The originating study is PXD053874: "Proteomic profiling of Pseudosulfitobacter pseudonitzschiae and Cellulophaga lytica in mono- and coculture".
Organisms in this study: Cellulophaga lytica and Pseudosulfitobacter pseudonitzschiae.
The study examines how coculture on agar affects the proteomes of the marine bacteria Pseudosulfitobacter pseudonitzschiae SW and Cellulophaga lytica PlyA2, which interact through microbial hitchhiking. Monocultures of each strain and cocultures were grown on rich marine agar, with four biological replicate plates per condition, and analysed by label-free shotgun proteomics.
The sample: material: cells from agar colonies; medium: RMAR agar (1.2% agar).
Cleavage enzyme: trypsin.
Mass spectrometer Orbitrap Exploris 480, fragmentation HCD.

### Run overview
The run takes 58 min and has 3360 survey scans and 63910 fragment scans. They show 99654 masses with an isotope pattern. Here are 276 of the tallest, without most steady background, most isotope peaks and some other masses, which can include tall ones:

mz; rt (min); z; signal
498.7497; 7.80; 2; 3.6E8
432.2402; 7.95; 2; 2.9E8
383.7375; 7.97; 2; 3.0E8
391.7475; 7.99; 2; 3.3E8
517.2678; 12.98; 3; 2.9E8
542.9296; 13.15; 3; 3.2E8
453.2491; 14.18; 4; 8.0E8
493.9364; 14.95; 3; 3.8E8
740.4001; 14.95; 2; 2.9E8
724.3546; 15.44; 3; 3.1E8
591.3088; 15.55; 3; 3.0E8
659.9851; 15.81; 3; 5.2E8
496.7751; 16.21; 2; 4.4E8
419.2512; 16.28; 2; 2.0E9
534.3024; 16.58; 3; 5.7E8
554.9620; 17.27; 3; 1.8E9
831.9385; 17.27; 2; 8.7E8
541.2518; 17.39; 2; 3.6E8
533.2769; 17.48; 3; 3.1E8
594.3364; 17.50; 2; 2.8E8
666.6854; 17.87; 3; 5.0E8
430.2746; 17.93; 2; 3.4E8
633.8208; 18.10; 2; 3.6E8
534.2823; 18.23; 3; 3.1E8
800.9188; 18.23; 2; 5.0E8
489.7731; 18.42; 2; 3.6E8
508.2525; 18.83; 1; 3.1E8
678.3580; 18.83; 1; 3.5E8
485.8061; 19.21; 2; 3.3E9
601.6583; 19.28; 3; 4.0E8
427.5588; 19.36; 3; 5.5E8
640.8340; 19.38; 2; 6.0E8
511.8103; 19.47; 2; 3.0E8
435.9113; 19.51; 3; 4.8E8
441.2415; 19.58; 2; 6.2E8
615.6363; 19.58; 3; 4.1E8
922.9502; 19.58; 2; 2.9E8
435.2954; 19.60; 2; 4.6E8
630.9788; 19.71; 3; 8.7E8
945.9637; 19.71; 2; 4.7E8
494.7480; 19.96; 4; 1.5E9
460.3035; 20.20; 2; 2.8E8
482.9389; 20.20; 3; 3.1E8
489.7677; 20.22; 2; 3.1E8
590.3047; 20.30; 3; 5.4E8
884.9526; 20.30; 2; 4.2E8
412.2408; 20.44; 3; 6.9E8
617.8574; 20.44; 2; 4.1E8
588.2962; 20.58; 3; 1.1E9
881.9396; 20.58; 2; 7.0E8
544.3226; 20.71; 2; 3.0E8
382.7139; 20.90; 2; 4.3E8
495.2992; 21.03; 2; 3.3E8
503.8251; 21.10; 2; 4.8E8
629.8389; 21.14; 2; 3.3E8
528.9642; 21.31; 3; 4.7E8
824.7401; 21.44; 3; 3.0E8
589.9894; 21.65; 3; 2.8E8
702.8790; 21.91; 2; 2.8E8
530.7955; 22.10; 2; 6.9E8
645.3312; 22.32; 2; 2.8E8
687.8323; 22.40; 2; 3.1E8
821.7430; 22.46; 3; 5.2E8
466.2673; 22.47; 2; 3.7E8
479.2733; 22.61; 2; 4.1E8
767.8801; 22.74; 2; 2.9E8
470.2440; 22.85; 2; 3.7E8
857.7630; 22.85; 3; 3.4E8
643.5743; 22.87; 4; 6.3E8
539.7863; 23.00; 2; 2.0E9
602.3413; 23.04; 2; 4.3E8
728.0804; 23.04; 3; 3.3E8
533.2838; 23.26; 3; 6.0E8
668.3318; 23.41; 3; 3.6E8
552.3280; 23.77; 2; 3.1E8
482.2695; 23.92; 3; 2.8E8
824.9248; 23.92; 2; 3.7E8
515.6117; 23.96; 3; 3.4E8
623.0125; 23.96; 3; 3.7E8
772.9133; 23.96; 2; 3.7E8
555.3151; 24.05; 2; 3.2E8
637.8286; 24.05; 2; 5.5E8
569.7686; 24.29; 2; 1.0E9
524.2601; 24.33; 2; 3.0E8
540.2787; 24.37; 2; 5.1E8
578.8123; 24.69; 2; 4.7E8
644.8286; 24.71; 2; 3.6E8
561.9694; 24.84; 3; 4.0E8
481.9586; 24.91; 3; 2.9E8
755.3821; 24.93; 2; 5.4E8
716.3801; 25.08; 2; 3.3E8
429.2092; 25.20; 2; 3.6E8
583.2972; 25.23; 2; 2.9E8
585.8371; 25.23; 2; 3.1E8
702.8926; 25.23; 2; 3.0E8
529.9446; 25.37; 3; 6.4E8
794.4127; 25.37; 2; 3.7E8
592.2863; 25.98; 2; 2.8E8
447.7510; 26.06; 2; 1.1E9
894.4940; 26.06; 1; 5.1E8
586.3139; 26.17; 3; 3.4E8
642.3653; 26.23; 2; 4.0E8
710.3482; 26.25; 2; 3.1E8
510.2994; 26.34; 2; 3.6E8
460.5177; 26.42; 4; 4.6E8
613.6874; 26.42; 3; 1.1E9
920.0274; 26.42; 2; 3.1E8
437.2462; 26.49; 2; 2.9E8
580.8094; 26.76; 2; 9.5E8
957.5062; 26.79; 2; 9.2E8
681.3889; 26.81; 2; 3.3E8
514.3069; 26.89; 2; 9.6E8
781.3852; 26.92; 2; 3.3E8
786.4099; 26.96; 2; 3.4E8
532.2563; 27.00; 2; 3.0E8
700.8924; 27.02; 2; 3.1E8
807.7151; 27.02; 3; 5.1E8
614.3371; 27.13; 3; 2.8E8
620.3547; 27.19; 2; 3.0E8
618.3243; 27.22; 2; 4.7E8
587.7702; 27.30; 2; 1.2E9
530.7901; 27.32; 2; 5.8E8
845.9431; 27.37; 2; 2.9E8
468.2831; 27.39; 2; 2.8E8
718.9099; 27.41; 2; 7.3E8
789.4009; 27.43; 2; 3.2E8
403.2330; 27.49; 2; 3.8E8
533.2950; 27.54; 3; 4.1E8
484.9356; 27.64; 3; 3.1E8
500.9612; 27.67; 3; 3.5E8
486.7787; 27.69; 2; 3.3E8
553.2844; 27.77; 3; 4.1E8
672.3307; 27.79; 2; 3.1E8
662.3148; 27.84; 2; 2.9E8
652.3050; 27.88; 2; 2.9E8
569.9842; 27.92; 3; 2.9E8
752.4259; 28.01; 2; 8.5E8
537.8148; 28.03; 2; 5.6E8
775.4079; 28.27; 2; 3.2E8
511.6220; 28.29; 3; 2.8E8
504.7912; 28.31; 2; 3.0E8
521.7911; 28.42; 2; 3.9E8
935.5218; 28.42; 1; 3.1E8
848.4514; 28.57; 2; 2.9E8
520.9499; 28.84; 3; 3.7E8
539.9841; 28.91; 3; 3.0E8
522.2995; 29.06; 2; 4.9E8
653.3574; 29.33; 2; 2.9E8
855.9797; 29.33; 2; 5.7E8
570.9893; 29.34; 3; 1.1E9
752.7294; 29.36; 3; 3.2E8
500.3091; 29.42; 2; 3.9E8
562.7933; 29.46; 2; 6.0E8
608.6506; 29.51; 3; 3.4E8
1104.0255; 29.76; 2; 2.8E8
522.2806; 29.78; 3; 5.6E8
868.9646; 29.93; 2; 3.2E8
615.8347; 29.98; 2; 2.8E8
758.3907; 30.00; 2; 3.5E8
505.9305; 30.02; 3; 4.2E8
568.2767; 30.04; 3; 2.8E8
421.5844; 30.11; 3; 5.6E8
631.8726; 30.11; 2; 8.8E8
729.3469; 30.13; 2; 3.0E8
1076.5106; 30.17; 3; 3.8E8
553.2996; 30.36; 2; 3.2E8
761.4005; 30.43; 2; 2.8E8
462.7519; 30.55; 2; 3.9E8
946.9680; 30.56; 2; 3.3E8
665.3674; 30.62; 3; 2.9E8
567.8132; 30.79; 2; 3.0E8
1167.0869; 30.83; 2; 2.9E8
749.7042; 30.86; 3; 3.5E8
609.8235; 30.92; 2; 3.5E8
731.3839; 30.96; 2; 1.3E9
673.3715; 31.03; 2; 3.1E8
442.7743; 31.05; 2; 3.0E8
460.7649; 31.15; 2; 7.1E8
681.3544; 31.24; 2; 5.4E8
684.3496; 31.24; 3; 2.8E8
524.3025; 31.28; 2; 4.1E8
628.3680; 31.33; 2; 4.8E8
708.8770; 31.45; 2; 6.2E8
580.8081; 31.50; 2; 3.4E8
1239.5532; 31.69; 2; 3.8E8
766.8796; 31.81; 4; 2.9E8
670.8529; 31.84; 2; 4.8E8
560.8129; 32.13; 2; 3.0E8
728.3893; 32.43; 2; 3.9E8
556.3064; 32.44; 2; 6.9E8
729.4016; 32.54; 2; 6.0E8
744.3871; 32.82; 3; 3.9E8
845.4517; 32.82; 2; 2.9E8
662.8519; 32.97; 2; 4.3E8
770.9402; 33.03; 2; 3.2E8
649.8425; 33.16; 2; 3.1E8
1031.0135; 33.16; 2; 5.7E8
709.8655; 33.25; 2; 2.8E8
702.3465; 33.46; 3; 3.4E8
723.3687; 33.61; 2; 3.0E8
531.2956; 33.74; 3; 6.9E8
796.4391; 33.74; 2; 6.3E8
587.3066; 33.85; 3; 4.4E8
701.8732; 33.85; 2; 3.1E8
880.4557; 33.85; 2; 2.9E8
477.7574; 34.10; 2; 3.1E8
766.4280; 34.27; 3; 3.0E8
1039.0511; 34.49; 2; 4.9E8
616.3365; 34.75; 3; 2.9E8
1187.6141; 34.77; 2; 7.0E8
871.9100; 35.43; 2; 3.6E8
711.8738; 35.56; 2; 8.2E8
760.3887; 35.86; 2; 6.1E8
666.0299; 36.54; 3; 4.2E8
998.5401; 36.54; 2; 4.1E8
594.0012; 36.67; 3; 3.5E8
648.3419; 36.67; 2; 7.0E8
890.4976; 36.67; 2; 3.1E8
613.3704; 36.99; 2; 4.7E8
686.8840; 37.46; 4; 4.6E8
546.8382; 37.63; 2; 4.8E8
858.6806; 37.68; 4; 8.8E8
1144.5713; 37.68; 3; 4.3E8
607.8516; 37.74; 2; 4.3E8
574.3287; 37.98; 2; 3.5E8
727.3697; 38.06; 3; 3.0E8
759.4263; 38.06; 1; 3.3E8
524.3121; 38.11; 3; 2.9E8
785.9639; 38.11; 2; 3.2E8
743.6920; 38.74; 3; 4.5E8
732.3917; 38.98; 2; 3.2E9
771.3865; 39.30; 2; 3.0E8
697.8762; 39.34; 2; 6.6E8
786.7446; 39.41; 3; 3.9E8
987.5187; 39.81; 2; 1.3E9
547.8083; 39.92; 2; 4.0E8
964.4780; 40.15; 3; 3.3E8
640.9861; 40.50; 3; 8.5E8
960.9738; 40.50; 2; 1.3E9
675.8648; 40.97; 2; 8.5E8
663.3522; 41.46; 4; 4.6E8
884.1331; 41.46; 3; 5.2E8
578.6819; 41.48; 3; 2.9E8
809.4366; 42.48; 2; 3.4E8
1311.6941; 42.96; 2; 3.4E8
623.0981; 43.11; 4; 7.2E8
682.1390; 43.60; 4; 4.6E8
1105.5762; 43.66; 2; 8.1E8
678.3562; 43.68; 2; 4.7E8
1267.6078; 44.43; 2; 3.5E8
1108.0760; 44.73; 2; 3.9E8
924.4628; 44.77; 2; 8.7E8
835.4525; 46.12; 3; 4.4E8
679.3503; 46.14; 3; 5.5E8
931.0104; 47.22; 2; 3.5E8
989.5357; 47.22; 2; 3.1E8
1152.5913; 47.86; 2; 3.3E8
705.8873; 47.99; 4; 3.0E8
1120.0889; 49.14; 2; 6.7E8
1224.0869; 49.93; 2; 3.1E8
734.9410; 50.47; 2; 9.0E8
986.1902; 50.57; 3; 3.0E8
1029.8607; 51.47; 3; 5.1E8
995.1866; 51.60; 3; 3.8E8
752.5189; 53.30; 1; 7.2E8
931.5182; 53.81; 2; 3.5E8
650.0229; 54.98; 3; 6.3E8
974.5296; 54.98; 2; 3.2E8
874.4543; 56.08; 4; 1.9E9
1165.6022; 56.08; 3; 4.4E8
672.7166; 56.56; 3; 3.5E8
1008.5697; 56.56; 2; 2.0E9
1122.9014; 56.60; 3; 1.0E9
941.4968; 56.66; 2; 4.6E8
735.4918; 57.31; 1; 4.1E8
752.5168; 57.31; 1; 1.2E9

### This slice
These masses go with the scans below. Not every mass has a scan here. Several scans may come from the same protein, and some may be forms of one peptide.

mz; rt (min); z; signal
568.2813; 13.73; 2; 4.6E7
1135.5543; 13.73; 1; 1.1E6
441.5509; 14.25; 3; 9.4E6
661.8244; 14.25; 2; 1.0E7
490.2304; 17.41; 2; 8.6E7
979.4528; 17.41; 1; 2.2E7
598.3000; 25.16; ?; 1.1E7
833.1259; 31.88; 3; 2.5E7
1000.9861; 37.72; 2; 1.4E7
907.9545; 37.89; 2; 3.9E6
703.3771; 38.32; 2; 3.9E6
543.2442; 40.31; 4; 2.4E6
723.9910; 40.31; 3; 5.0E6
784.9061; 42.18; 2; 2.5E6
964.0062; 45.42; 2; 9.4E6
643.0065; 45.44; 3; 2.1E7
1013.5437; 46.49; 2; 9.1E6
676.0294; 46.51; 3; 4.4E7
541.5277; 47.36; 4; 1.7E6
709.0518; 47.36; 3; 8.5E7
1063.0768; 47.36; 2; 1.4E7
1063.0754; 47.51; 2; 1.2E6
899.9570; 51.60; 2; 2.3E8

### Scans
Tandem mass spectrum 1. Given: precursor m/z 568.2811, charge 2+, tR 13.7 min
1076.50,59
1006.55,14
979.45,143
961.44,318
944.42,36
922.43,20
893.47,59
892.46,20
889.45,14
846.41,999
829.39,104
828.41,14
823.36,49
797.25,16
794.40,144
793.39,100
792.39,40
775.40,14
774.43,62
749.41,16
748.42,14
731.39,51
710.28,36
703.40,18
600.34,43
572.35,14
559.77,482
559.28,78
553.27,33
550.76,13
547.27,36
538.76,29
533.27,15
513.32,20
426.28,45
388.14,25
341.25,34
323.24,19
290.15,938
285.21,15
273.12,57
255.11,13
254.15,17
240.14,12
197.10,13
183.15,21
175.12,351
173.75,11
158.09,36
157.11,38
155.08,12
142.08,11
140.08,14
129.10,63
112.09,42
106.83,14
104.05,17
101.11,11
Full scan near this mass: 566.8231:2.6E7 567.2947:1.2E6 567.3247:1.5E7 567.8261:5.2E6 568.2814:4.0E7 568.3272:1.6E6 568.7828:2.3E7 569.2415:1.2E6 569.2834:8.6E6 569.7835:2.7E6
Peptide: RGVISSMDDR
Chance of being right: 99%
Could also be: -
From: Elongation factor G (fusA, F0REZ0)
Assigned peaks: y_1 175.12; y_2 290.15; y_6 710.28; y_7 823.36; y_8 922.43; y_9 979.45; b_4 426.28; b_5 513.32; b_6 600.34; b_7 731.39; b_8 846.41; b_9 961.44; y_1-H2O 157.11; y_1-NH3 158.09; y_2-NH3 273.12; y_3-NH3 388.14; b_2-NH3 197.10; b_8-H2O 828.41; b_8-NH3 829.39; b_9-NH3 944.42; a_3 285.21; a_6 572.35; precursor-H2O++ 559.28; precursor-NH3++ 559.77; imm(M) 104.05; imm(R-NH3) 112.09

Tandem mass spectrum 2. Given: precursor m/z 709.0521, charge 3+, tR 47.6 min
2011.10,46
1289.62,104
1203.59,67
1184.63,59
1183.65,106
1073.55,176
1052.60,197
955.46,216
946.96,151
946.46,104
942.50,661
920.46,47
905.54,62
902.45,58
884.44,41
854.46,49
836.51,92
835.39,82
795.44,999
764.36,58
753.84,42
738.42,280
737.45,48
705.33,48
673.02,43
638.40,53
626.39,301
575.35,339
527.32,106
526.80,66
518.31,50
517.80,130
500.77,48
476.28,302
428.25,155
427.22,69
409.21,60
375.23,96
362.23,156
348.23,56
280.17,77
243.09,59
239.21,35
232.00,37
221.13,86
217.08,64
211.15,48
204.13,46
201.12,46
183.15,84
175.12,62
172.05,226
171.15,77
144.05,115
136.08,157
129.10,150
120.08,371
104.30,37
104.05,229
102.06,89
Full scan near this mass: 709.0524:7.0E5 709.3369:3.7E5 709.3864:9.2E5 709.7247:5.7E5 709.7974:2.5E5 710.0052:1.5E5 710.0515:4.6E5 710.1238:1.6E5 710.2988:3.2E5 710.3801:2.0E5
Peptide: VVKAEVPLSEMFGYVTSLR
Chance of being right: 99%
Could also be: -
From: Elongation factor G (fusA, F0REZ0)
Assigned peaks: y_1 175.12; y_3 375.23; y_4 476.28; y_5 575.35; y_6 738.42; y_7 795.44; y_8 942.50; y_9 1073.55; y_11 1289.62; b_5 527.32; b_6 626.39; b_7++ 362.23; b_8 836.51; b_10 1052.60; b_10++ 526.80; b_11 1183.65; b_9-H2O 905.54; b_10-H2O++ 517.80; a_2 171.15; int PL-CO 183.15; int LS 201.12; int PL 211.15; int SE 217.08; int PLSE 427.22; int VKAE 428.25; int PLSEMF 705.33; imm(E) 102.06; imm(M) 104.05; imm(F) 120.08; imm(Y) 136.08

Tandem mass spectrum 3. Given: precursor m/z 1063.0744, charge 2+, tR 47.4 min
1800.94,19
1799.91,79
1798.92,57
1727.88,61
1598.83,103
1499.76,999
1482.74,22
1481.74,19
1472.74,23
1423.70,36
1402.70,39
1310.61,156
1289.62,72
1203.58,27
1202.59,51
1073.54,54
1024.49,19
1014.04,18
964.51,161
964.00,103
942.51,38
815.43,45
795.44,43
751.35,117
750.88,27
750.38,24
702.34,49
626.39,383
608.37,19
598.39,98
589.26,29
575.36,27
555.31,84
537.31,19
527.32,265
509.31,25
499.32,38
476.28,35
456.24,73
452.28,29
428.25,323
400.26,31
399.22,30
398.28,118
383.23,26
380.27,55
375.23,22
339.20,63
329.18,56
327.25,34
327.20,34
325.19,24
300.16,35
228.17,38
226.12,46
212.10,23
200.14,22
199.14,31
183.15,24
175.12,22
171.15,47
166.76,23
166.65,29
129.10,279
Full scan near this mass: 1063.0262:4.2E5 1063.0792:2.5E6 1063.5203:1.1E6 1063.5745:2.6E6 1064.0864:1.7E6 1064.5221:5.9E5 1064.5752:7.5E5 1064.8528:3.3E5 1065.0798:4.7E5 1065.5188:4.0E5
The same neutral mass as scan 2, at another charge and at about the same time. The peaks in common include that scan's y_1, y_3, y_4, y_5, y_7, y_8, y_9 and y_11.
Peptide: VVKAEVPLSEMFGYVTSLR
Chance of being right: 99%
Could also be: -
From: Elongation factor G (fusA, F0REZ0)
Assigned peaks: y_1 175.12; y_3 375.23; y_4 476.28; y_5 575.36; y_7 795.44; y_8 942.51; y_9 1073.54; y_10 1202.59; y_11 1289.62; y_12 1402.70; y_13 1499.76; y_13++ 750.38; y_14 1598.83; y_15 1727.88; y_16 1798.92; y_17++ 964.00; b_2 199.14; b_3 327.25; b_4 398.28; b_5 527.32; b_6 626.39; y_13-H2O 1481.74; y_13-NH3 1482.74; b_4-H2O 380.27; b_5-H2O 509.31; b_6-H2O 608.37; a_2 171.15; a_5 499.32; a_6 598.39; int KA 200.14; int VK 228.17; int AEV 300.16; int KAE 329.18; int VKAE 428.25; y_13++ M+1 750.88; y_17++ M+1 964.51

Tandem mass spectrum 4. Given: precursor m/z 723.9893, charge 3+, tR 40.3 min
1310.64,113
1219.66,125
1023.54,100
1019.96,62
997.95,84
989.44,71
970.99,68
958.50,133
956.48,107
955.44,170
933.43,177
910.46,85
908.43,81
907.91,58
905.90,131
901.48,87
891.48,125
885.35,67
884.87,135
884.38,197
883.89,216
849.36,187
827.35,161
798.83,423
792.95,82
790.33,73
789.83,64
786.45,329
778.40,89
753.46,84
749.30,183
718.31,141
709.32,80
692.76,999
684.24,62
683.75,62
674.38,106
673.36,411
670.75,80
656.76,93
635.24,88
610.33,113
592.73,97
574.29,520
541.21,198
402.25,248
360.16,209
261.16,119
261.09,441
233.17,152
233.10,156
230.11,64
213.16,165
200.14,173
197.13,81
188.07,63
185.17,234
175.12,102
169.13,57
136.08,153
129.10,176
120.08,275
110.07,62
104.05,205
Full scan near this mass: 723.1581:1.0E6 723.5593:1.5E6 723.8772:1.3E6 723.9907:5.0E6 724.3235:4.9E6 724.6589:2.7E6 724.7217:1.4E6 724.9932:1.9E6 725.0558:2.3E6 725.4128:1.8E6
Peptide: MEVLTPEENMGDIVGDLNR with a calcium ion in place of two protons (+37.947 Da) (unlocalised)
Chance of being right: 90%
Could also be: -
From: Elongation factor G (fusA, F0REZ0)
Assigned peaks: y_1 175.12; y_3 402.25; y_6 673.36; y_7 786.45; y_8 901.48; y_9 958.50; y_14++ 798.83; y_15++ 849.36; y_16++ 905.90; y_17++ 955.44; y_18++ 1019.96; b_2 261.09; b_3 360.16; b_5 574.29; y_14-H2O++ 789.83; y_14-NH3++ 790.33; a_2 233.10; precursor-NH3+++ 718.31; imm(M) 104.05

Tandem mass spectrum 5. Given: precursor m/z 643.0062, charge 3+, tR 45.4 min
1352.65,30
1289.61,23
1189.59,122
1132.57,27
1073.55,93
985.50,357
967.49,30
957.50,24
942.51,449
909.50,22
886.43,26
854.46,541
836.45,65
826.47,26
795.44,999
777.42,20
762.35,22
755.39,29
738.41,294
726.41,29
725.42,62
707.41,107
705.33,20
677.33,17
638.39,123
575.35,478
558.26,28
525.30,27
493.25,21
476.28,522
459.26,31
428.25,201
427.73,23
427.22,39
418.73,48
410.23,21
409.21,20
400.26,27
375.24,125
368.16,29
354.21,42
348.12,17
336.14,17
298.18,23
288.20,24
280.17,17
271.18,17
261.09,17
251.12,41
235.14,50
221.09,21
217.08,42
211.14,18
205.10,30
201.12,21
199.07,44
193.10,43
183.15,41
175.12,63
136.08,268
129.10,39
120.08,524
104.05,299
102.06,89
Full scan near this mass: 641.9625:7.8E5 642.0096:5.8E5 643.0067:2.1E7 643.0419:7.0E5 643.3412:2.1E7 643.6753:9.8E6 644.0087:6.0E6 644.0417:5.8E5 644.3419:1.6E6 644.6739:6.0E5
Against scan 3, the neutral mass is about 198.14 Da lighter. Shared peaks include scan 3's y_1, y_3, y_4, y_5, y_7, y_8, y_9 and y_11. Moved by the same mass: that scan's b_6 to 428.25 (b_4 here).
Peptide: KAEVPLSEMFGYVTSLR
Chance of being right: 99%
Could also be: -
From: Elongation factor G (fusA, F0REZ0)
Assigned peaks: y_1 175.12; y_2 288.20; y_3 375.24; y_4 476.28; y_5 575.35; y_6 738.41; y_7 795.44; y_8 942.51; y_9 1073.55; y_11 1289.61; b_4 428.25; b_5 525.30; b_6 638.39; b_7 725.42; b_8 854.46; b_8++ 427.73; b_9 985.50; b_9++ 493.25; b_10 1132.57; b_11 1189.59; b_12 1352.65; y_2-NH3 271.18; y_4-NH3 459.26; b_7-H2O 707.41; b_7-H2O++ 354.21; b_8-H2O 836.45; b_8-H2O++ 418.73; b_9-H2O 967.49; a_4 400.26; a_8 826.47; a_9 957.50; int PL-CO 183.15; int GY-CO 193.10; int SE-H2O 199.07; int LS 201.12; int FG 205.10; int PL 211.14; int SE 217.08; int GY 221.09; int EM 261.09; int PLS-H2O 280.17; int PLS 298.18; int MFG 336.14; int SEM 348.12; int FGY 368.16; int PLSE 427.22; int PLSEM 558.26; int PLSEMF 705.33; imm(E) 102.06; imm(M) 104.05; imm(F) 120.08; imm(Y) 136.08

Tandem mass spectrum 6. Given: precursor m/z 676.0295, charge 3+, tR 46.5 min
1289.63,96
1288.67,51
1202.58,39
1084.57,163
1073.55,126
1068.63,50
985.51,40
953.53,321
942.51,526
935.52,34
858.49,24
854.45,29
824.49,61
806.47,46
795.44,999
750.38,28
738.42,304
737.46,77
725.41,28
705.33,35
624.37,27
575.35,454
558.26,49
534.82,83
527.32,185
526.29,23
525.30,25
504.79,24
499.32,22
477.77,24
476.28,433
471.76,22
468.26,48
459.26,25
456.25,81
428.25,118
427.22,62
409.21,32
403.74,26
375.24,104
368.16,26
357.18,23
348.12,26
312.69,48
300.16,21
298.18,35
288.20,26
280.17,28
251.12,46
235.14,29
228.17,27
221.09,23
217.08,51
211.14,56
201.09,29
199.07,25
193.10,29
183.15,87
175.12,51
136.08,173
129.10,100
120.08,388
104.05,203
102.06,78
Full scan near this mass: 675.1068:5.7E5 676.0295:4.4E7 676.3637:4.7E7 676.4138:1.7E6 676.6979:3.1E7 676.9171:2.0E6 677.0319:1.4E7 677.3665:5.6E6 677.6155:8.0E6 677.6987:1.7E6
Relative to scan 3, this peptide measures about 99.07 Da lighter. The peaks in common include scan 3's y_3, y_4, y_5, y_7, y_8, y_9, y_10 and y_13++. Moved by the same mass: that scan's b_3 to 228.17 (b_2 here), b_5 to 428.25 (b_4 here), b_6 to 527.32 (b_5 here).
Peptide: VKAEVPLSEMFGYVTSLR
Chance of being right: 99%
Could also be: -
From: Elongation factor G (fusA, F0REZ0)
Assigned peaks: y_1 175.12; y_2 288.20; y_3 375.24; y_4 476.28; y_5 575.35; y_6 738.42; y_7 795.44; y_8 942.51; y_8++ 471.76; y_9 1073.55; y_10 1202.58; y_13++ 750.38; b_2 228.17; b_4 428.25; b_5 527.32; b_6 624.37; b_6++ 312.69; b_7 737.46; b_8 824.49; b_9 953.53; b_10 1084.57; b_12 1288.67; y_4-NH3 459.26; b_2-NH3 211.14; b_8-H2O 806.47; b_8-H2O++ 403.74; b_9-H2O 935.52; b_9-H2O++ 468.26; a_5 499.32; int GY-CO 193.10; int SE-H2O 199.07; int AE 201.09; int SE 217.08; int GY 221.09; int PLS-H2O 280.17; int PLS 298.18; int AEV 300.16; int SEM 348.12; int FGY 368.16; int PLSE 427.22; int PLSEMF 705.33; imm(E) 102.06; imm(M) 104.05; imm(F) 120.08; imm(Y) 136.08

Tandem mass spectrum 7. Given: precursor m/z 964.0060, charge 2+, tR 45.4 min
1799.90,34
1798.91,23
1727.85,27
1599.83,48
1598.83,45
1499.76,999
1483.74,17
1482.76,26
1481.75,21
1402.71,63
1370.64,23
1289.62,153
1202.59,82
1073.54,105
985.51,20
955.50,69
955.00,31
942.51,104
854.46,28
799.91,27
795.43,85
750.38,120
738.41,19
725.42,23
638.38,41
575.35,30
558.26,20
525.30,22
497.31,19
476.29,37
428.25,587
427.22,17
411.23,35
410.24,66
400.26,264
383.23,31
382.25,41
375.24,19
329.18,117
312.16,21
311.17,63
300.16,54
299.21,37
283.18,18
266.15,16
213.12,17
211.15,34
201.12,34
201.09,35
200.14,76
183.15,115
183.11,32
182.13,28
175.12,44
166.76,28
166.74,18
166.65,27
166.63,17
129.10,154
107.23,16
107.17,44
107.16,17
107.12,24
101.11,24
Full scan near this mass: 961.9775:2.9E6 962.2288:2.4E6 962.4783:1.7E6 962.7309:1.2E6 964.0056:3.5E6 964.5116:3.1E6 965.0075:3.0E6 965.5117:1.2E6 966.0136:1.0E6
Same neutral mass as scan 5, in a different charge state and at about the same time. Recurring here: scan 5's y_3, y_4, y_5, y_6, y_7, y_8, y_9 and y_11.
Peptide: KAEVPLSEMFGYVTSLR
Chance of being right: 99%
Could also be: -
From: Elongation factor G (fusA, F0REZ0)
Assigned peaks: y_1 175.12; y_3 375.24; y_4 476.29; y_5 575.35; y_6 738.41; y_7 795.43; y_8 942.51; y_9 1073.54; y_10 1202.59; y_11 1289.62; y_12 1402.71; y_13 1499.76; y_13++ 750.38; y_14 1598.83; y_14++ 799.91; y_15 1727.85; y_16 1798.91; b_2 200.14; b_3 329.18; b_4 428.25; b_5 525.30; b_6 638.38; b_7 725.42; b_8 854.46; b_9 985.51; y_13-H2O 1481.75; b_2-H2O 182.13; b_2-NH3 183.11; b_3-H2O 311.17; b_3-NH3 312.16; b_4-H2O 410.24; b_4-NH3 411.23; a_1 101.11; a_4 400.26; a_5 497.31; precursor-H2O++ 955.00; precursor-NH3++ 955.50; int PL-CO 183.15; int AE 201.09; int LS 201.12; int PL 211.15; int AEV 300.16; int PLSE 427.22; int PLSEM 558.26; y_13-H2O M+1 1482.76; y_14 M+1 1599.83; y_16 M+1 1799.90

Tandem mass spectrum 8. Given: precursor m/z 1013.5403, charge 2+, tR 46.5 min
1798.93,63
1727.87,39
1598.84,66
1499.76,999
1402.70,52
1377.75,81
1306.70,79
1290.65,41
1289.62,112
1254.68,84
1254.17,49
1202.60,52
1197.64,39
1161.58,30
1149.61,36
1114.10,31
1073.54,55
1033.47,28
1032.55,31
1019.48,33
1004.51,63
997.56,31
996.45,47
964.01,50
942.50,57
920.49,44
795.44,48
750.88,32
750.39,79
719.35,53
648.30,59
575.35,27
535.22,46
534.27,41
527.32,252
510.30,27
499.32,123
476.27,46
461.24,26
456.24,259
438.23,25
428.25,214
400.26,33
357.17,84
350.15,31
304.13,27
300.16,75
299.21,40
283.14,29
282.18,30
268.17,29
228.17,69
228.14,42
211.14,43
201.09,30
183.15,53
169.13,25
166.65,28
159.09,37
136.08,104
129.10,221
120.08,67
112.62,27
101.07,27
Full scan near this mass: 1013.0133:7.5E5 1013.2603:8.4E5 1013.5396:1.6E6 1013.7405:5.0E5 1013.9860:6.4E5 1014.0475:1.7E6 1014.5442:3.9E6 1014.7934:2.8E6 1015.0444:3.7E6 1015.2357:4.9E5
The same neutral mass as scan 6, at another charge and at about the same time. The peaks in common include scan 6's b_2, b_4, b_5, y_5, y_7, y_8, y_9 and y_10.
Peptide: VKAEVPLSEMFGYVTSLR
Chance of being right: 99%
Could also be: -
From: Elongation factor G (fusA, F0REZ0)
Assigned peaks: y_5 575.35; y_7 795.44; y_8 942.50; y_9 1073.54; y_10 1202.60; y_11 1289.62; y_12 1402.70; y_13 1499.76; y_14 1598.84; y_15 1727.87; y_17++ 964.01; b_2 228.17; b_3 299.21; b_4 428.25; b_5 527.32; b_2-NH3 211.14; b_3-NH3 282.18; b_5-NH3 510.30; a_4 400.26; a_5 499.32; int AE 201.09; int AEV 300.16; imm(F) 120.08; imm(Y) 136.08

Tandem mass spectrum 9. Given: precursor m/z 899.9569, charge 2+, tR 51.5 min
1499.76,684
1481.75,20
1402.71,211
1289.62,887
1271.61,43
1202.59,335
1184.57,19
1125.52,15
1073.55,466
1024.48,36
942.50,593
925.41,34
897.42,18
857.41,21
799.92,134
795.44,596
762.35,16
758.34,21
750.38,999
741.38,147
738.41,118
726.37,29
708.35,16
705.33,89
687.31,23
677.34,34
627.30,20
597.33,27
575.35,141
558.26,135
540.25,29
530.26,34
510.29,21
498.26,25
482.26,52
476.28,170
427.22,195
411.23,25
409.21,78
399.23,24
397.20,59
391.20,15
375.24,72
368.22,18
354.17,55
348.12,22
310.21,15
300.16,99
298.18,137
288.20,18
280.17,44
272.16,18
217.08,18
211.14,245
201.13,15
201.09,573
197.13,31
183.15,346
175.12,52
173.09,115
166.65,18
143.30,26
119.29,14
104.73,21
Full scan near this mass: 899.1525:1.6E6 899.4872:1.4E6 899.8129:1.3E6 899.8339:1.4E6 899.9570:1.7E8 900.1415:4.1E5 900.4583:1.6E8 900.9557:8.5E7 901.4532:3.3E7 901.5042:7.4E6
Relative to scan 5, the neutral mass is about 128.10 Da lighter. Shared peaks include that scan's y_3, y_4, y_5, y_6, y_7, y_8, y_9 and y_11. Moved by the same mass: scan 5's b_4 to 300.16 (b_3 here), b_5 to 397.20 (b_4 here), b_6 to 510.29 (b_5 here), b_7 to 597.33 (b_6 here), b_8 to 726.37 (b_7 here).
Peptide: AEVPLSEMFGYVTSLR
Chance of being right: 99%
Could also be: -
From: Elongation factor G (fusA, F0REZ0)
Assigned peaks: y_1 175.12; y_2 288.20; y_3 375.24; y_4 476.28; y_5 575.35; y_6 738.41; y_7 795.44; y_8 942.50; y_9 1073.55; y_10 1202.59; y_11 1289.62; y_12 1402.71; y_13 1499.76; y_13++ 750.38; y_14++ 799.92; b_2 201.09; b_3 300.16; b_4 397.20; b_5 510.29; b_6 597.33; b_7 726.37; b_8 857.41; y_10-H2O 1184.57; y_11-H2O 1271.61; y_13-H2O 1481.75; y_13-H2O++ 741.38; a_2 173.09; a_3 272.16; int PL-CO 183.15; int VP 197.13; int LS 201.13; int PL 211.14; int SE 217.08; int PLS-H2O 280.17; int PLS 298.18; int VPL 310.21; int SEM 348.12; int PLSE 427.22; int PLSEM 558.26; int PLSEMF 705.33

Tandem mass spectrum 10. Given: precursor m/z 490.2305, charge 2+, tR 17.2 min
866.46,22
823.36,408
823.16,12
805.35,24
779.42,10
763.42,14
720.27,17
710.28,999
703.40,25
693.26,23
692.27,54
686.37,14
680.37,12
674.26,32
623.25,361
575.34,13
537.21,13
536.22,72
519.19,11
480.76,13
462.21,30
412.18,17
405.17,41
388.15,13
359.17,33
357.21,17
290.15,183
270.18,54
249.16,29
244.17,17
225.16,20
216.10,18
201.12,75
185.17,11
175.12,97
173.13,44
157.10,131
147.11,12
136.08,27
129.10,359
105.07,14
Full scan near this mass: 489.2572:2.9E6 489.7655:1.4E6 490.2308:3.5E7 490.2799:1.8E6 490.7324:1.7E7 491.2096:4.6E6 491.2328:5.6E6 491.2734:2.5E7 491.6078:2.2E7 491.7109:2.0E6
Against scan 1, the neutral mass is about 156.10 Da lighter. Recurring here: scan 1's y_1, y_2, y_6 and y_7. Shifted by that mass: scan 1's b_4 to 270.18 (b_3 here), b_5 to 357.21 (b_4 here).
Peptide: GVISSMDDR
Chance of being right: 99%
Could also be: -
From: Elongation factor G (fusA, F0REZ0)
Assigned peaks: y_1 175.12; y_2 290.15; y_3 405.17; y_4 536.22; y_5 623.25; y_6 710.28; y_7 823.36; y_7++ 412.18; b_2 157.10; b_3 270.18; b_4 357.21; y_3-NH3 388.15; y_4-NH3 519.19; y_6-H2O 692.27; y_6-NH3 693.26; a_2 129.10; int IS-CO 173.13; int IS 201.12

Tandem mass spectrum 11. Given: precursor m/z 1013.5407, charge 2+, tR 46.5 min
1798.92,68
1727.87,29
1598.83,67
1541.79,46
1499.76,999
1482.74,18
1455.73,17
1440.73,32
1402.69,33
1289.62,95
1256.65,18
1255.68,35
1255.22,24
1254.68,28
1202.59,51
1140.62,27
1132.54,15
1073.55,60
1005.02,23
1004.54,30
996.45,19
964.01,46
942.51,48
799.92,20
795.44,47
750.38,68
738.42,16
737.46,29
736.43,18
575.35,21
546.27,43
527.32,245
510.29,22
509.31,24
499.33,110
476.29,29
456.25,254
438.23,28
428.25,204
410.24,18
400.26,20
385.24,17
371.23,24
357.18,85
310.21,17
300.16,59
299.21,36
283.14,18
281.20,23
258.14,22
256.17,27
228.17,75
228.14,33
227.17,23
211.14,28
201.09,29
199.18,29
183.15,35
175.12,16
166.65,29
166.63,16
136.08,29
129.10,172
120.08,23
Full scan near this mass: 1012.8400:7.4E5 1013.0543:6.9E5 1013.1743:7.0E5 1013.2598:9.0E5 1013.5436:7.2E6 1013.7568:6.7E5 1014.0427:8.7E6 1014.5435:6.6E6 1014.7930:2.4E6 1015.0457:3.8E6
Same neutral mass as scan 6, in a different charge state and at about the same time. The peaks in common include that scan's y_4, y_5, y_6, y_7, y_8, y_9, y_10 and y_13++.
Peptide: VKAEVPLSEMFGYVTSLR
Chance of being right: 99%
Could also be: -
From: Elongation factor G (fusA, F0REZ0)
Assigned peaks: y_1 175.12; y_4 476.29; y_5 575.35; y_6 738.42; y_7 795.44; y_8 942.51; y_9 1073.55; y_10 1202.59; y_11 1289.62; y_13 1499.76; y_13++ 750.38; y_14 1598.83; y_14++ 799.92; y_15 1727.87; y_16 1798.92; y_17++ 964.01; b_2 228.17; b_3 299.21; b_4 428.25; b_5 527.32; b_7 737.46; y_13-NH3 1482.74; b_2-NH3 211.14; b_3-H2O 281.20; b_4-H2O 410.24; b_5-H2O 509.31; b_5-NH3 510.29; a_4 400.26; a_5 499.33; precursor-H2O++ 1004.54; precursor-NH3++ 1005.02; int AE 201.09; int AEV 300.16; int VPL 310.21; imm(F) 120.08; imm(Y) 136.08

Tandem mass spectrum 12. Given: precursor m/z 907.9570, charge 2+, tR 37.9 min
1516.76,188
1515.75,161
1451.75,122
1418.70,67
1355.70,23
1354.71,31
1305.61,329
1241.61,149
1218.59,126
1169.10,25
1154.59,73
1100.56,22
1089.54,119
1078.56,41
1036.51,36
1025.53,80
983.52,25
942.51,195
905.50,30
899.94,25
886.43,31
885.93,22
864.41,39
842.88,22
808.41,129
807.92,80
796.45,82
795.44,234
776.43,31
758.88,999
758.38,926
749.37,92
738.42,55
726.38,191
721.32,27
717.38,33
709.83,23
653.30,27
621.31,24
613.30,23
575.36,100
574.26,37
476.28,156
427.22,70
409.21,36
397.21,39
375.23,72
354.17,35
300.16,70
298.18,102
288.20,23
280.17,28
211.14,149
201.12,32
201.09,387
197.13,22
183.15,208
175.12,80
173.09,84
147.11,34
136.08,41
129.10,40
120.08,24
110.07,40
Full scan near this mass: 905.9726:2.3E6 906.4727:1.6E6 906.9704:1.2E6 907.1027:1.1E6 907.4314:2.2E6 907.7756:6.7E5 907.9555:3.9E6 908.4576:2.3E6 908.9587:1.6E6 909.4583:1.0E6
Compared with scan 9, this peptide measures about 16.00 Da heavier. Shared peaks include that scan's y_1, y_2, y_3, y_4, y_5, y_6, y_7 and y_8. Moved by the same mass: scan 9's y_9 to 1089.54, y_10 to 1218.59, y_11 to 1305.61, y_12 to 1418.70, y_13 to 1515.75.
Peptide: AEVPLSEM[+15.9949]FGYVTSLR
Chance of being right: 99%
Could also be: -
From: Elongation factor G (fusA, F0REZ0)
Assigned peaks: y_1 175.12; y_2 288.20; y_3 375.23; y_4 476.28; y_5 575.36; y_6 738.42; y_7 795.44; y_8 942.51; y_9 1089.54; y_10 1218.59; y_11 1305.61; y_12 1418.70; y_13 1515.75; y_13++ 758.38; y_14++ 807.92; b_2 201.09; b_3 300.16; b_4 397.21; y_11-CH4SO 1241.61; y_13-CH4SO 1451.75; y_13-CH4SO++ 726.38; y_13-H2O++ 749.37; a_2 173.09; int PL-CO 183.15; int VP 197.13; int LS 201.12; int PL 211.14; int PLS-H2O 280.17; int PLS 298.18; int PLSE 427.22; int PLSEM[+15.9949] 574.26; imm(F) 120.08; imm(Y) 136.08; y_13++ M+1 758.88; y_14++ M+1 808.41; y_13 M+1 1516.76

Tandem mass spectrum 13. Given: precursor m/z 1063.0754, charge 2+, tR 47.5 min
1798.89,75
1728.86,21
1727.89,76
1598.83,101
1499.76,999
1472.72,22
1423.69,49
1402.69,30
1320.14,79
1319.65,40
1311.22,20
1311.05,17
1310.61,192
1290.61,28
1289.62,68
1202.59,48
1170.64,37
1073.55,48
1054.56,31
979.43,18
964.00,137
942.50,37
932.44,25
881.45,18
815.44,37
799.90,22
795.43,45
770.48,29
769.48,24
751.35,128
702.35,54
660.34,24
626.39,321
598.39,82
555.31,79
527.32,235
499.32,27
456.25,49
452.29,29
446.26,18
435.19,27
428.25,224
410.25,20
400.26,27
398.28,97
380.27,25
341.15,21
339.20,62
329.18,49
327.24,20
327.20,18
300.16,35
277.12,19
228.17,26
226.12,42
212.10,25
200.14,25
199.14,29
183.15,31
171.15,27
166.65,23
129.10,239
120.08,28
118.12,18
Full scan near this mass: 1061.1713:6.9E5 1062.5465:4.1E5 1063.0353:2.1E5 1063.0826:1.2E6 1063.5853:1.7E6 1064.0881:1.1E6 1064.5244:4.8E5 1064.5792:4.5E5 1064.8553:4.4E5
The same neutral mass as scan 2, in a different charge state and at about the same time. Shared peaks include scan 2's b_5, b_6, y_7, y_8, y_9 and y_11.
Peptide: VVKAEVPLSEMFGYVTSLR
Chance of being right: 99%
Could also be: -
From: Elongation factor G (fusA, F0REZ0)
Assigned peaks: y_7 795.43; y_8 942.50; y_9 1073.55; y_10 1202.59; y_11 1289.62; y_12 1402.69; y_13 1499.76; y_14 1598.83; y_15 1727.89; y_16 1798.89; y_17++ 964.00; b_2 199.14; b_3 327.24; b_4 398.28; b_5 527.32; b_6 626.39; b_4-H2O 380.27; a_2 171.15; a_5 499.32; a_6 598.39; precursor-NH3++ 1054.56; int KA 200.14; int VK 228.17; int AEV 300.16; int KAE 329.18; int VKAE 428.25; imm(F) 120.08

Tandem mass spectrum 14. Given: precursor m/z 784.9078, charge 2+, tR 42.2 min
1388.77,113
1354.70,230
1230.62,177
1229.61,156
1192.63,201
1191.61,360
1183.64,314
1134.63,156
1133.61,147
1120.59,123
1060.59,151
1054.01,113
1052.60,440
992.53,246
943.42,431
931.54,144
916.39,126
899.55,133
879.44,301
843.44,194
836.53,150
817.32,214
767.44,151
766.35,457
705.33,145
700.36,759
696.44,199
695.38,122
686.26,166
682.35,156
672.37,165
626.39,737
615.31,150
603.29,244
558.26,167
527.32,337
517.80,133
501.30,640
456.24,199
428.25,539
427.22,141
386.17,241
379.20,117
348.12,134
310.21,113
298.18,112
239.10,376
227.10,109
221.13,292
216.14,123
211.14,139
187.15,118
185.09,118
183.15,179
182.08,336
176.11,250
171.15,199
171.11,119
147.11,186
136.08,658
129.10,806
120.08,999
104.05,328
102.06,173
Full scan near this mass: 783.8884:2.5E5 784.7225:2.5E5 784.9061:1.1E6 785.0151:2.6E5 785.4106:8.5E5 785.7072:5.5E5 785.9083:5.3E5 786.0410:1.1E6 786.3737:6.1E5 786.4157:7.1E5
Relative to scan 3, this peptide measures about 556.33 Da lighter. Shared peaks include scan 3's b_5 and b_6. Shifted by that mass: scan 3's y_7 to 239.10 (y_2 here), y_8 to 386.17 (y_3 here), y_13 to 943.42 (y_8 here).
Peptide: VVKAEVPLSEMFGY
Chance of being right: 99%
Could also be: -
From: Elongation factor G (fusA, F0REZ0)
Assigned peaks: y_1 182.08; y_2 239.10; y_3 386.17; y_8 943.42; b_5 527.32; b_6 626.39; b_8 836.53; b_10 1052.60; b_11 1183.64; b_3-NH3 310.21; b_10-H2O++ 517.80; a_2 171.15; int PLS 298.18; int SEM 348.12; int PLSE 427.22; int VKAE 428.25; int PLSEM 558.26; int PLSEMF 705.33; imm(E) 102.06; imm(M) 104.05; imm(F) 120.08; imm(Y) 136.08

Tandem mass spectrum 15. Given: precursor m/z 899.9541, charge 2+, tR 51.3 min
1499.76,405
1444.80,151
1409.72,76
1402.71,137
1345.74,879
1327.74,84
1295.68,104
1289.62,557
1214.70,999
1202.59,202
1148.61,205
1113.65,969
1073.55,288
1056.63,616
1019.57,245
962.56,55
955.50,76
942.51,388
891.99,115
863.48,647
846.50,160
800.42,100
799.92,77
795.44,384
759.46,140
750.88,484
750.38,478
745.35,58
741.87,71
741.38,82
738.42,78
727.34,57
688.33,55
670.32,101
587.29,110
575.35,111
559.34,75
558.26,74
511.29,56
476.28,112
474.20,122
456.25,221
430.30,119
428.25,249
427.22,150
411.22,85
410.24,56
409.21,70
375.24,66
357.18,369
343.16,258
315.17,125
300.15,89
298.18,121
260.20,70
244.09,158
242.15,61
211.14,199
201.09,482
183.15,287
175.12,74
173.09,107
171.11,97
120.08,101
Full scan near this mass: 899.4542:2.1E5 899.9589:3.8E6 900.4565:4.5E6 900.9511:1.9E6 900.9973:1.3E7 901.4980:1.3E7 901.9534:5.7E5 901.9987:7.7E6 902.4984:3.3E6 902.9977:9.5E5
Same precursor as scan 9 and at about the same time. Shared peaks include scan 9's y_8, y_9, y_10, y_11, y_12, y_13, y_13++ and y_14++.
Peptide: AEVPLSEMFGYVTSLR
Chance of being right: 99%
Could also be: -
From: Elongation factor G (fusA, F0REZ0)
Assigned peaks: y_1 175.12; y_3 375.24; y_4 476.28; y_5 575.35; y_6 738.42; y_7 795.44; y_8 942.51; y_9 1073.55; y_10 1202.59; y_11 1289.62; y_12 1402.71; y_13 1499.76; y_13++ 750.38; y_14++ 799.92; b_2 201.09; b_3 300.15; y_13-H2O++ 741.38; y_13-NH3++ 741.87; a_2 173.09; int PLS 298.18; int PLSE 427.22; imm(F) 120.08; y_13++ M+1 750.88; y_14++ M+1 800.42

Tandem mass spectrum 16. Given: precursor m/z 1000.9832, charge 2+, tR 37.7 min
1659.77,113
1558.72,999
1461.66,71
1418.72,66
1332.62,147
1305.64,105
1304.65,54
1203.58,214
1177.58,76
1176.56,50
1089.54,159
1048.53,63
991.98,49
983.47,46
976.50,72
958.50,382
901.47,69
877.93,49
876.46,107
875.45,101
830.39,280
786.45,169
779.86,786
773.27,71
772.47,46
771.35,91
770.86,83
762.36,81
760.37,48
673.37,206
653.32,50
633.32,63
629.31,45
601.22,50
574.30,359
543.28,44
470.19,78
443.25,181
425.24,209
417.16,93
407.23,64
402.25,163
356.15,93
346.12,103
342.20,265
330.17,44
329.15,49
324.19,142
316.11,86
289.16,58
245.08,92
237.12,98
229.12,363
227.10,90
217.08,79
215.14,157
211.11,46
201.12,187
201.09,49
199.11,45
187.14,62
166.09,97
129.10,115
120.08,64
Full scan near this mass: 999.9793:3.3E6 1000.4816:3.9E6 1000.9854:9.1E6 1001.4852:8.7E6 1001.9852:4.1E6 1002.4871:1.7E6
Relative to scan 4, the neutral mass is about 168.99 Da lighter. Shared peaks include that scan's y_3, y_6, y_7, y_8 and y_9.
Peptide: EVLTPEENMGDIVGDLNR
Chance of being right: 99%
Could also be: -
From: Elongation factor G (fusA, F0REZ0)
Assigned peaks: y_2 289.16; y_3 402.25; y_5 574.30; y_6 673.37; y_7 786.45; y_8 901.47; y_9 958.50; y_10 1089.54; y_11 1203.58; y_12 1332.62; y_13 1461.66; y_14 1558.72; y_14++ 779.86; y_15 1659.77; y_15++ 830.39; b_2 229.12; b_3 342.20; b_4 443.25; y_14-H2O++ 770.86; y_14-NH3++ 771.35; y_16-H2O++ 877.93; b_2-H2O 211.11; b_3-H2O 324.19; b_4-H2O 425.24; a_2 201.12; precursor-H2O++ 991.98; int LT-CO 187.14; int TP 199.11; int LT 215.14; int PE 227.10; int PEE 356.15; int PEEN 470.19

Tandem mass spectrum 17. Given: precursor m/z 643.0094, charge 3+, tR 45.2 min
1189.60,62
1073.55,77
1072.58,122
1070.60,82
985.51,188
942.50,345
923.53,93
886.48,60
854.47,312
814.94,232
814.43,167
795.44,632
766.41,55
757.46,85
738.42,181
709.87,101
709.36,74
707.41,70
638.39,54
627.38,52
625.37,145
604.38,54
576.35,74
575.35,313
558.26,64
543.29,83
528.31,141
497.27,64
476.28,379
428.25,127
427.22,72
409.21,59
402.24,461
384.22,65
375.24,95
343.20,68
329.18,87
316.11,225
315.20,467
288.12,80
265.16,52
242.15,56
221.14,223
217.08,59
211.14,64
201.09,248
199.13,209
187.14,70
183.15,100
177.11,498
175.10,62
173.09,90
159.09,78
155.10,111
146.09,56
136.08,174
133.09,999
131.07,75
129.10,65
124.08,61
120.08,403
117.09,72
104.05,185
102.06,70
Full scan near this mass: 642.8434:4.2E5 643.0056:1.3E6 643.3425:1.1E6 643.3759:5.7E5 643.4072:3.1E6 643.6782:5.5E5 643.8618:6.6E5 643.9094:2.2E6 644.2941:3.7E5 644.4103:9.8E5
Same neutral mass as scan 7, in a different charge state and at about the same time. Shared peaks include scan 7's b_9, y_3, y_4, y_5, y_6, y_7, y_8 and y_9.
Peptide: KAEVPLSEMFGYVTSLR
Chance of being right: 99%
Could also be: -
From: Elongation factor G (fusA, F0REZ0)
Assigned peaks: y_3 375.24; y_4 476.28; y_5 575.35; y_6 738.42; y_7 795.44; y_8 942.50; y_9 1073.55; b_3 329.18; b_4 428.25; b_6 638.39; b_8 854.47; b_9 985.51; b_11 1189.60; b_7-H2O 707.41; int PLSE 427.22; int PLSEM 558.26; imm(E) 102.06; imm(M) 104.05; imm(F) 120.08; imm(Y) 136.08

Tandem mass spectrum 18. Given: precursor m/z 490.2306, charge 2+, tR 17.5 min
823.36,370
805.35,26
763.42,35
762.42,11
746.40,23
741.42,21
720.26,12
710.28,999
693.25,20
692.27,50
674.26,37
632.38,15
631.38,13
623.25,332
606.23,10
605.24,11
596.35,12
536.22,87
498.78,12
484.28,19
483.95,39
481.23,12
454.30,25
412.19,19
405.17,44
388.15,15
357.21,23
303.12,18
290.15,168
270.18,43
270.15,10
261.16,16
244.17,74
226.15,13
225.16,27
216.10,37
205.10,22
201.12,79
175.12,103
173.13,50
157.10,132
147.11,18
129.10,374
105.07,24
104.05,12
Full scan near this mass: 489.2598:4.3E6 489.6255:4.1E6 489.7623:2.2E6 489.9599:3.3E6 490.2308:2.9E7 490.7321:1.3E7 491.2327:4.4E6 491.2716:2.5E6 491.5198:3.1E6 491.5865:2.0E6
Same precursor as scan 10 and at about the same time. The peaks in common include scan 10's y_1, y_2, y_3, y_4, y_5, y_6, y_7 and y_7++.
Peptide: GVISSMDDR
Chance of being right: 99%
Could also be: -
From: Elongation factor G (fusA, F0REZ0)
Assigned peaks: y_1 175.12; y_2 290.15; y_3 405.17; y_4 536.22; y_5 623.25; y_6 710.28; y_7 823.36; y_7++ 412.19; b_2 157.10; b_3 270.18; b_4 357.21; y_3-NH3 388.15; y_5-H2O 605.24; y_5-H2O++ 303.12; y_6-H2O 692.27; y_6-NH3 693.25; a_2 129.10; precursor-H2O++ 481.23; int IS-CO 173.13; int IS 201.12; imm(M) 104.05

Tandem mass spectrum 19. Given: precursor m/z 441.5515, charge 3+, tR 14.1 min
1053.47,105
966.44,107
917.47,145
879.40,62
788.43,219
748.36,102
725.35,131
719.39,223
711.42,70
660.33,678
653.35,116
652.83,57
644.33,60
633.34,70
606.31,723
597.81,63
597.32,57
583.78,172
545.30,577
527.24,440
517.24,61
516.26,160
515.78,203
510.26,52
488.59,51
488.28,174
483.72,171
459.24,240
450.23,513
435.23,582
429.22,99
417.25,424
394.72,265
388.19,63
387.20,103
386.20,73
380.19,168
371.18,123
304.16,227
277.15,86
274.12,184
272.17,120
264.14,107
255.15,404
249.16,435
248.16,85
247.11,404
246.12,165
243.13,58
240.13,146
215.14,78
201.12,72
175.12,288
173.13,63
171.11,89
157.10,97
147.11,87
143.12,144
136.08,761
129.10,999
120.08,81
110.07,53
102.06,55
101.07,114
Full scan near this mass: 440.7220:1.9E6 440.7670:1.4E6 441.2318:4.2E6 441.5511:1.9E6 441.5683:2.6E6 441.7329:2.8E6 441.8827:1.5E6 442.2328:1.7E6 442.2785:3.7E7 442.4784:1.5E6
Compared with scan 18, the neutral mass is about 343.19 Da heavier. The peaks in common include scan 18's b_2. Moved by the same mass: that scan's y_2 to 633.34 (y_6 here), y_3 to 748.36 (y_7 here), y_4 to 879.40 (y_8 here), y_5 to 966.44 (y_9 here), y_6 to 1053.47 (y_10 here).
Peptide: GVISSMDDRAGSK
Chance of being right: 99%
Could also be: -
From: Elongation factor G (fusA, F0REZ0)
Assigned peaks: y_1 147.11; y_6 633.34; y_7 748.36; y_8 879.40; y_9 966.44; y_9++ 483.72; y_10 1053.47; y_10++ 527.24; y_11++ 583.78; b_2 157.10; a_2 129.10
Another precursor seems to contribute: QYIEKDGALER (3+), giving y_1 175.12; y_2 304.16; y_3 417.25; y_4 488.28; y_5 545.30; y_6 660.33; y_7 788.43; y_8 917.47

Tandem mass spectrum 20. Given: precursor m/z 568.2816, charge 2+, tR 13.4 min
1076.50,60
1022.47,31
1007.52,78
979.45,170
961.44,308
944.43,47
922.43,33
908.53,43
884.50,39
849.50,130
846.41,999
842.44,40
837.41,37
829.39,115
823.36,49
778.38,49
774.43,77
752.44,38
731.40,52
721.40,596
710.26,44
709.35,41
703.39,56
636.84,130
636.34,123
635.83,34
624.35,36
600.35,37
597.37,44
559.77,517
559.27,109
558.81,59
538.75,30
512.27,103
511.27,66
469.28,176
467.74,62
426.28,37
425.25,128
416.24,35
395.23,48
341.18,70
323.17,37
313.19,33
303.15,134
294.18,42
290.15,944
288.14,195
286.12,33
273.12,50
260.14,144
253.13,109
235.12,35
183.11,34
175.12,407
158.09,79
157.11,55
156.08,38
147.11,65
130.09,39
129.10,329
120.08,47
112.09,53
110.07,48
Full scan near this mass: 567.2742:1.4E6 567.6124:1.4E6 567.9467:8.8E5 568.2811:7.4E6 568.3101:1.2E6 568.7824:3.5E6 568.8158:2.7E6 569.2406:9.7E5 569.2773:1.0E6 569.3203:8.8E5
The same precursor as scan 1 and at about the same time. Recurring here: scan 1's b_6, b_8, b_9, y_1, y_2, y_7, y_8 and y_9.
Peptide: RGVISSMDDR
Chance of being right: 99%
Could also be: -
From: Elongation factor G (fusA, F0REZ0)
Assigned peaks: y_1 175.12; y_2 290.15; y_7 823.36; y_8 922.43; y_9 979.45; b_4 426.28; b_6 600.35; b_8 846.41; b_9 961.44; y_1-H2O 157.11; y_1-NH3 158.09; y_2-NH3 273.12; b_8-NH3 829.39; precursor-H2O++ 559.27; precursor-NH3++ 559.77; imm(R-NH3) 112.09

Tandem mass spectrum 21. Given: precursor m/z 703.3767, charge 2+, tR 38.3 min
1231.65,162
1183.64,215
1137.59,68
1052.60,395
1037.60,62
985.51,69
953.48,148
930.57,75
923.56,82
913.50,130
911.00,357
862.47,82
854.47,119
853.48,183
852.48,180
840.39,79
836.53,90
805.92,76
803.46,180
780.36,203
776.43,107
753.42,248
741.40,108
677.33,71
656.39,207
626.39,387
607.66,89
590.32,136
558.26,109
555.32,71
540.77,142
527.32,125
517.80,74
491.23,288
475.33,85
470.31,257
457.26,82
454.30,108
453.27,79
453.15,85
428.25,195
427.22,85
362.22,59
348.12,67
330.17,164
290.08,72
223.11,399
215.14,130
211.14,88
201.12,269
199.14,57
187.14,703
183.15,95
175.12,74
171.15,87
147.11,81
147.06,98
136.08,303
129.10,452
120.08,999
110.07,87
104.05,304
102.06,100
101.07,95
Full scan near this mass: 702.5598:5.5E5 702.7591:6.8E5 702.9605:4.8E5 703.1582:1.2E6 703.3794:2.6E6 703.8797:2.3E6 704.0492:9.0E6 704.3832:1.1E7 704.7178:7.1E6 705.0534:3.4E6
Against scan 14, this peptide measures about 163.06 Da lighter. Recurring here: scan 14's b_5, b_6, b_8, b_10 and b_11. Moved by the same mass: that scan's y_3 to 223.11 (y_2 here), y_8 to 780.36 (y_7 here).
Peptide: VVKAEVPLSEMFG
Chance of being right: 99%
Could also be: -
From: Elongation factor G (fusA, F0REZ0)
Assigned peaks: y_2 223.11; y_7 780.36; b_2 199.14; b_5 527.32; b_6 626.39; b_7++ 362.22; b_8 836.53; b_9 923.56; b_10 1052.60; b_11 1183.64; b_9-H2O++ 453.27; b_10-H2O++ 517.80; a_2 171.15; int LSE 330.17; int SEM 348.12; int PLSE 427.22; int VKAE 428.25; int PLSEM 558.26; imm(E) 102.06; imm(M) 104.05; imm(F) 120.08

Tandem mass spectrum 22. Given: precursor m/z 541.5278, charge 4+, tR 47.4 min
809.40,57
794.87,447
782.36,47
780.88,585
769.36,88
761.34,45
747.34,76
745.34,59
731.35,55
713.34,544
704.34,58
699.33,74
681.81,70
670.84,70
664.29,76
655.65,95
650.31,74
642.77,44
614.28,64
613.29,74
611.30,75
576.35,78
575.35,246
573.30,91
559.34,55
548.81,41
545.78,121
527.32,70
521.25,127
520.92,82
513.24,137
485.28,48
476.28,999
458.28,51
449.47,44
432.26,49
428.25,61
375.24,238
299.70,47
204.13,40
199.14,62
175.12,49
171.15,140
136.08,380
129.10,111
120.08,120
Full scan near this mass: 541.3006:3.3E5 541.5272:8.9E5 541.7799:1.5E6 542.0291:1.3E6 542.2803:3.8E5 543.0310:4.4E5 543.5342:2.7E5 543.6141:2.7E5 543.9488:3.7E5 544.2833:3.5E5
Relative to scan 2, the neutral mass is about 37.95 Da heavier. Shared peaks include scan 2's b_5, y_1, y_3, y_4 and y_5. Shifted by that mass, divided by the ion's charge: scan 2's b_10++ to 545.78.
Peptide: VVKAEVPLSEMFGYVTSLR with a calcium ion in place of two protons (+37.947 Da); the site is not settled
Chance of being right: 90%
Could also be: -
From: Elongation factor G (fusA, F0REZ0)
Assigned peaks: y_1 175.12; y_3 375.24; y_4 476.28; y_5 575.35; y_11++ 664.29; y_13++ 769.36; y_17+++ 655.65; b_2 199.14; b_5 527.32; b_10++ 545.78; b_11++ 611.30; b_13++ 713.34; b_14++ 794.87; y_4-H2O 458.28; b_13-H2O++ 704.34; a_2 171.15; int VKAE 428.25; imm(F) 120.08; imm(Y) 136.08

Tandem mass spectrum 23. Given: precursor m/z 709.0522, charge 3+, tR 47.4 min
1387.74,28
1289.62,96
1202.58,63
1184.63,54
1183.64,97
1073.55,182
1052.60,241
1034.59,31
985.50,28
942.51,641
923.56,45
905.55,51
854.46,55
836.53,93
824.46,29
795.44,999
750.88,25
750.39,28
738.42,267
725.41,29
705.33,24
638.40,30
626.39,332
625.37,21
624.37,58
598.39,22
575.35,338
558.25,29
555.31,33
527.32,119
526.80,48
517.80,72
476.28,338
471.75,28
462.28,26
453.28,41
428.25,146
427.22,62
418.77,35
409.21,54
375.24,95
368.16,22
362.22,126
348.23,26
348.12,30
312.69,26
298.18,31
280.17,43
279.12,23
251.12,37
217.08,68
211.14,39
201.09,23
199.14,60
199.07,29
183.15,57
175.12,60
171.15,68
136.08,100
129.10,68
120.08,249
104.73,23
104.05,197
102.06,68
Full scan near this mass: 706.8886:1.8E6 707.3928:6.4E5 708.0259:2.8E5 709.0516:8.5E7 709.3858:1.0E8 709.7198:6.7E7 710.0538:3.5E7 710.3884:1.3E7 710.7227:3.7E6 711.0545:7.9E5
Same precursor as scan 2 and at about the same time. Shared peaks include scan 2's y_3, y_4, y_5, y_6, y_7, y_8, y_9 and y_11.
Peptide: VVKAEVPLSEMFGYVTSLR
Chance of being right: 99%
Could also be: -
From: Elongation factor G (fusA, F0REZ0)
Assigned peaks: y_1 175.12; y_3 375.24; y_4 476.28; y_5 575.35; y_6 738.42; y_7 795.44; y_8 942.51; y_8++ 471.75; y_9 1073.55; y_10 1202.58; y_11 1289.62; b_2 199.14; b_5 527.32; b_6 626.39; b_7++ 362.22; b_8 836.53; b_8++ 418.77; b_9 923.56; b_9++ 462.28; b_10 1052.60; b_10++ 526.80; b_11 1183.64; b_13 1387.74; b_9-H2O 905.55; b_9-H2O++ 453.28; b_10-H2O 1034.59; b_10-H2O++ 517.80; a_2 171.15; a_6 598.39; int PL-CO 183.15; int SE-H2O 199.07; int AE 201.09; int PL 211.14; int SE 217.08; int MF-CO 251.12; int MF 279.12; int PLS-H2O 280.17; int PLS 298.18; int SEM 348.12; int FGY 368.16; int PLSE 427.22; int VKAE 428.25; int PLSEMF 705.33; imm(E) 102.06; imm(M) 104.05; imm(F) 120.08; imm(Y) 136.08

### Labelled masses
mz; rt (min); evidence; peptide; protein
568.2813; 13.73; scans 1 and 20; RGVISSMDDR; fusA
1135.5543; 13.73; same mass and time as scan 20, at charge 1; RGVISSMDDR; fusA
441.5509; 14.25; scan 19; GVISSMDDRAGSK; fusA
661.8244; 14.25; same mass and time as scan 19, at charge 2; GVISSMDDRAGSK; fusA
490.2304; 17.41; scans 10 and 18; GVISSMDDR; fusA
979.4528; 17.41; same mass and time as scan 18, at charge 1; GVISSMDDR; fusA
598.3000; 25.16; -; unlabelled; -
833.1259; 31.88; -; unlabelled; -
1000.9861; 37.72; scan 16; EVLTPEENMGDIVGDLNR; fusA
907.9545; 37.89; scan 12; AEVPLSEM[+15.9949]FGYVTSLR; fusA
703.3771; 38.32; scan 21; VVKAEVPLSEMFG; fusA
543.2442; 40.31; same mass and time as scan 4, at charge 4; MEVLTPEENMGDIVGDLNR, carrying a calcium ion in place of two protons (+37.947 Da) at an undetermined site; fusA
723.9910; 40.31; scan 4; MEVLTPEENMGDIVGDLNR plus a calcium ion in place of two protons (+37.947 Da), site not determined; fusA
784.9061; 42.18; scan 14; VVKAEVPLSEMFGY; fusA
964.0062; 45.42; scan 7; KAEVPLSEMFGYVTSLR; fusA
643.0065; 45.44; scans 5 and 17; KAEVPLSEMFGYVTSLR; fusA
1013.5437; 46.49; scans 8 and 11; VKAEVPLSEMFGYVTSLR; fusA
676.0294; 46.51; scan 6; VKAEVPLSEMFGYVTSLR; fusA
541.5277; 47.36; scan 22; VVKAEVPLSEMFGYVTSLR + a calcium ion in place of two protons (+37.947 Da) (site open); fusA
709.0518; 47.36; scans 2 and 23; VVKAEVPLSEMFGYVTSLR; fusA
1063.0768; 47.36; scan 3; VVKAEVPLSEMFGYVTSLR; fusA
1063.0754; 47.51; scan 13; VVKAEVPLSEMFGYVTSLR; fusA
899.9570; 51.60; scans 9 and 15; AEVPLSEMFGYVTSLR; fusA

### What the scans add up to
- Scans 1, 2, 3, 4, 5, 6, 7, 8, 9, 10, 11, 12, 13, 14, 15, 16, 17, 18, 19, 20, 21, 22 and 23: 11 peptides of Elongation factor G (fusA, F0REZ0). These scans cover residues 622-640 and 642-674 of its 710 residues.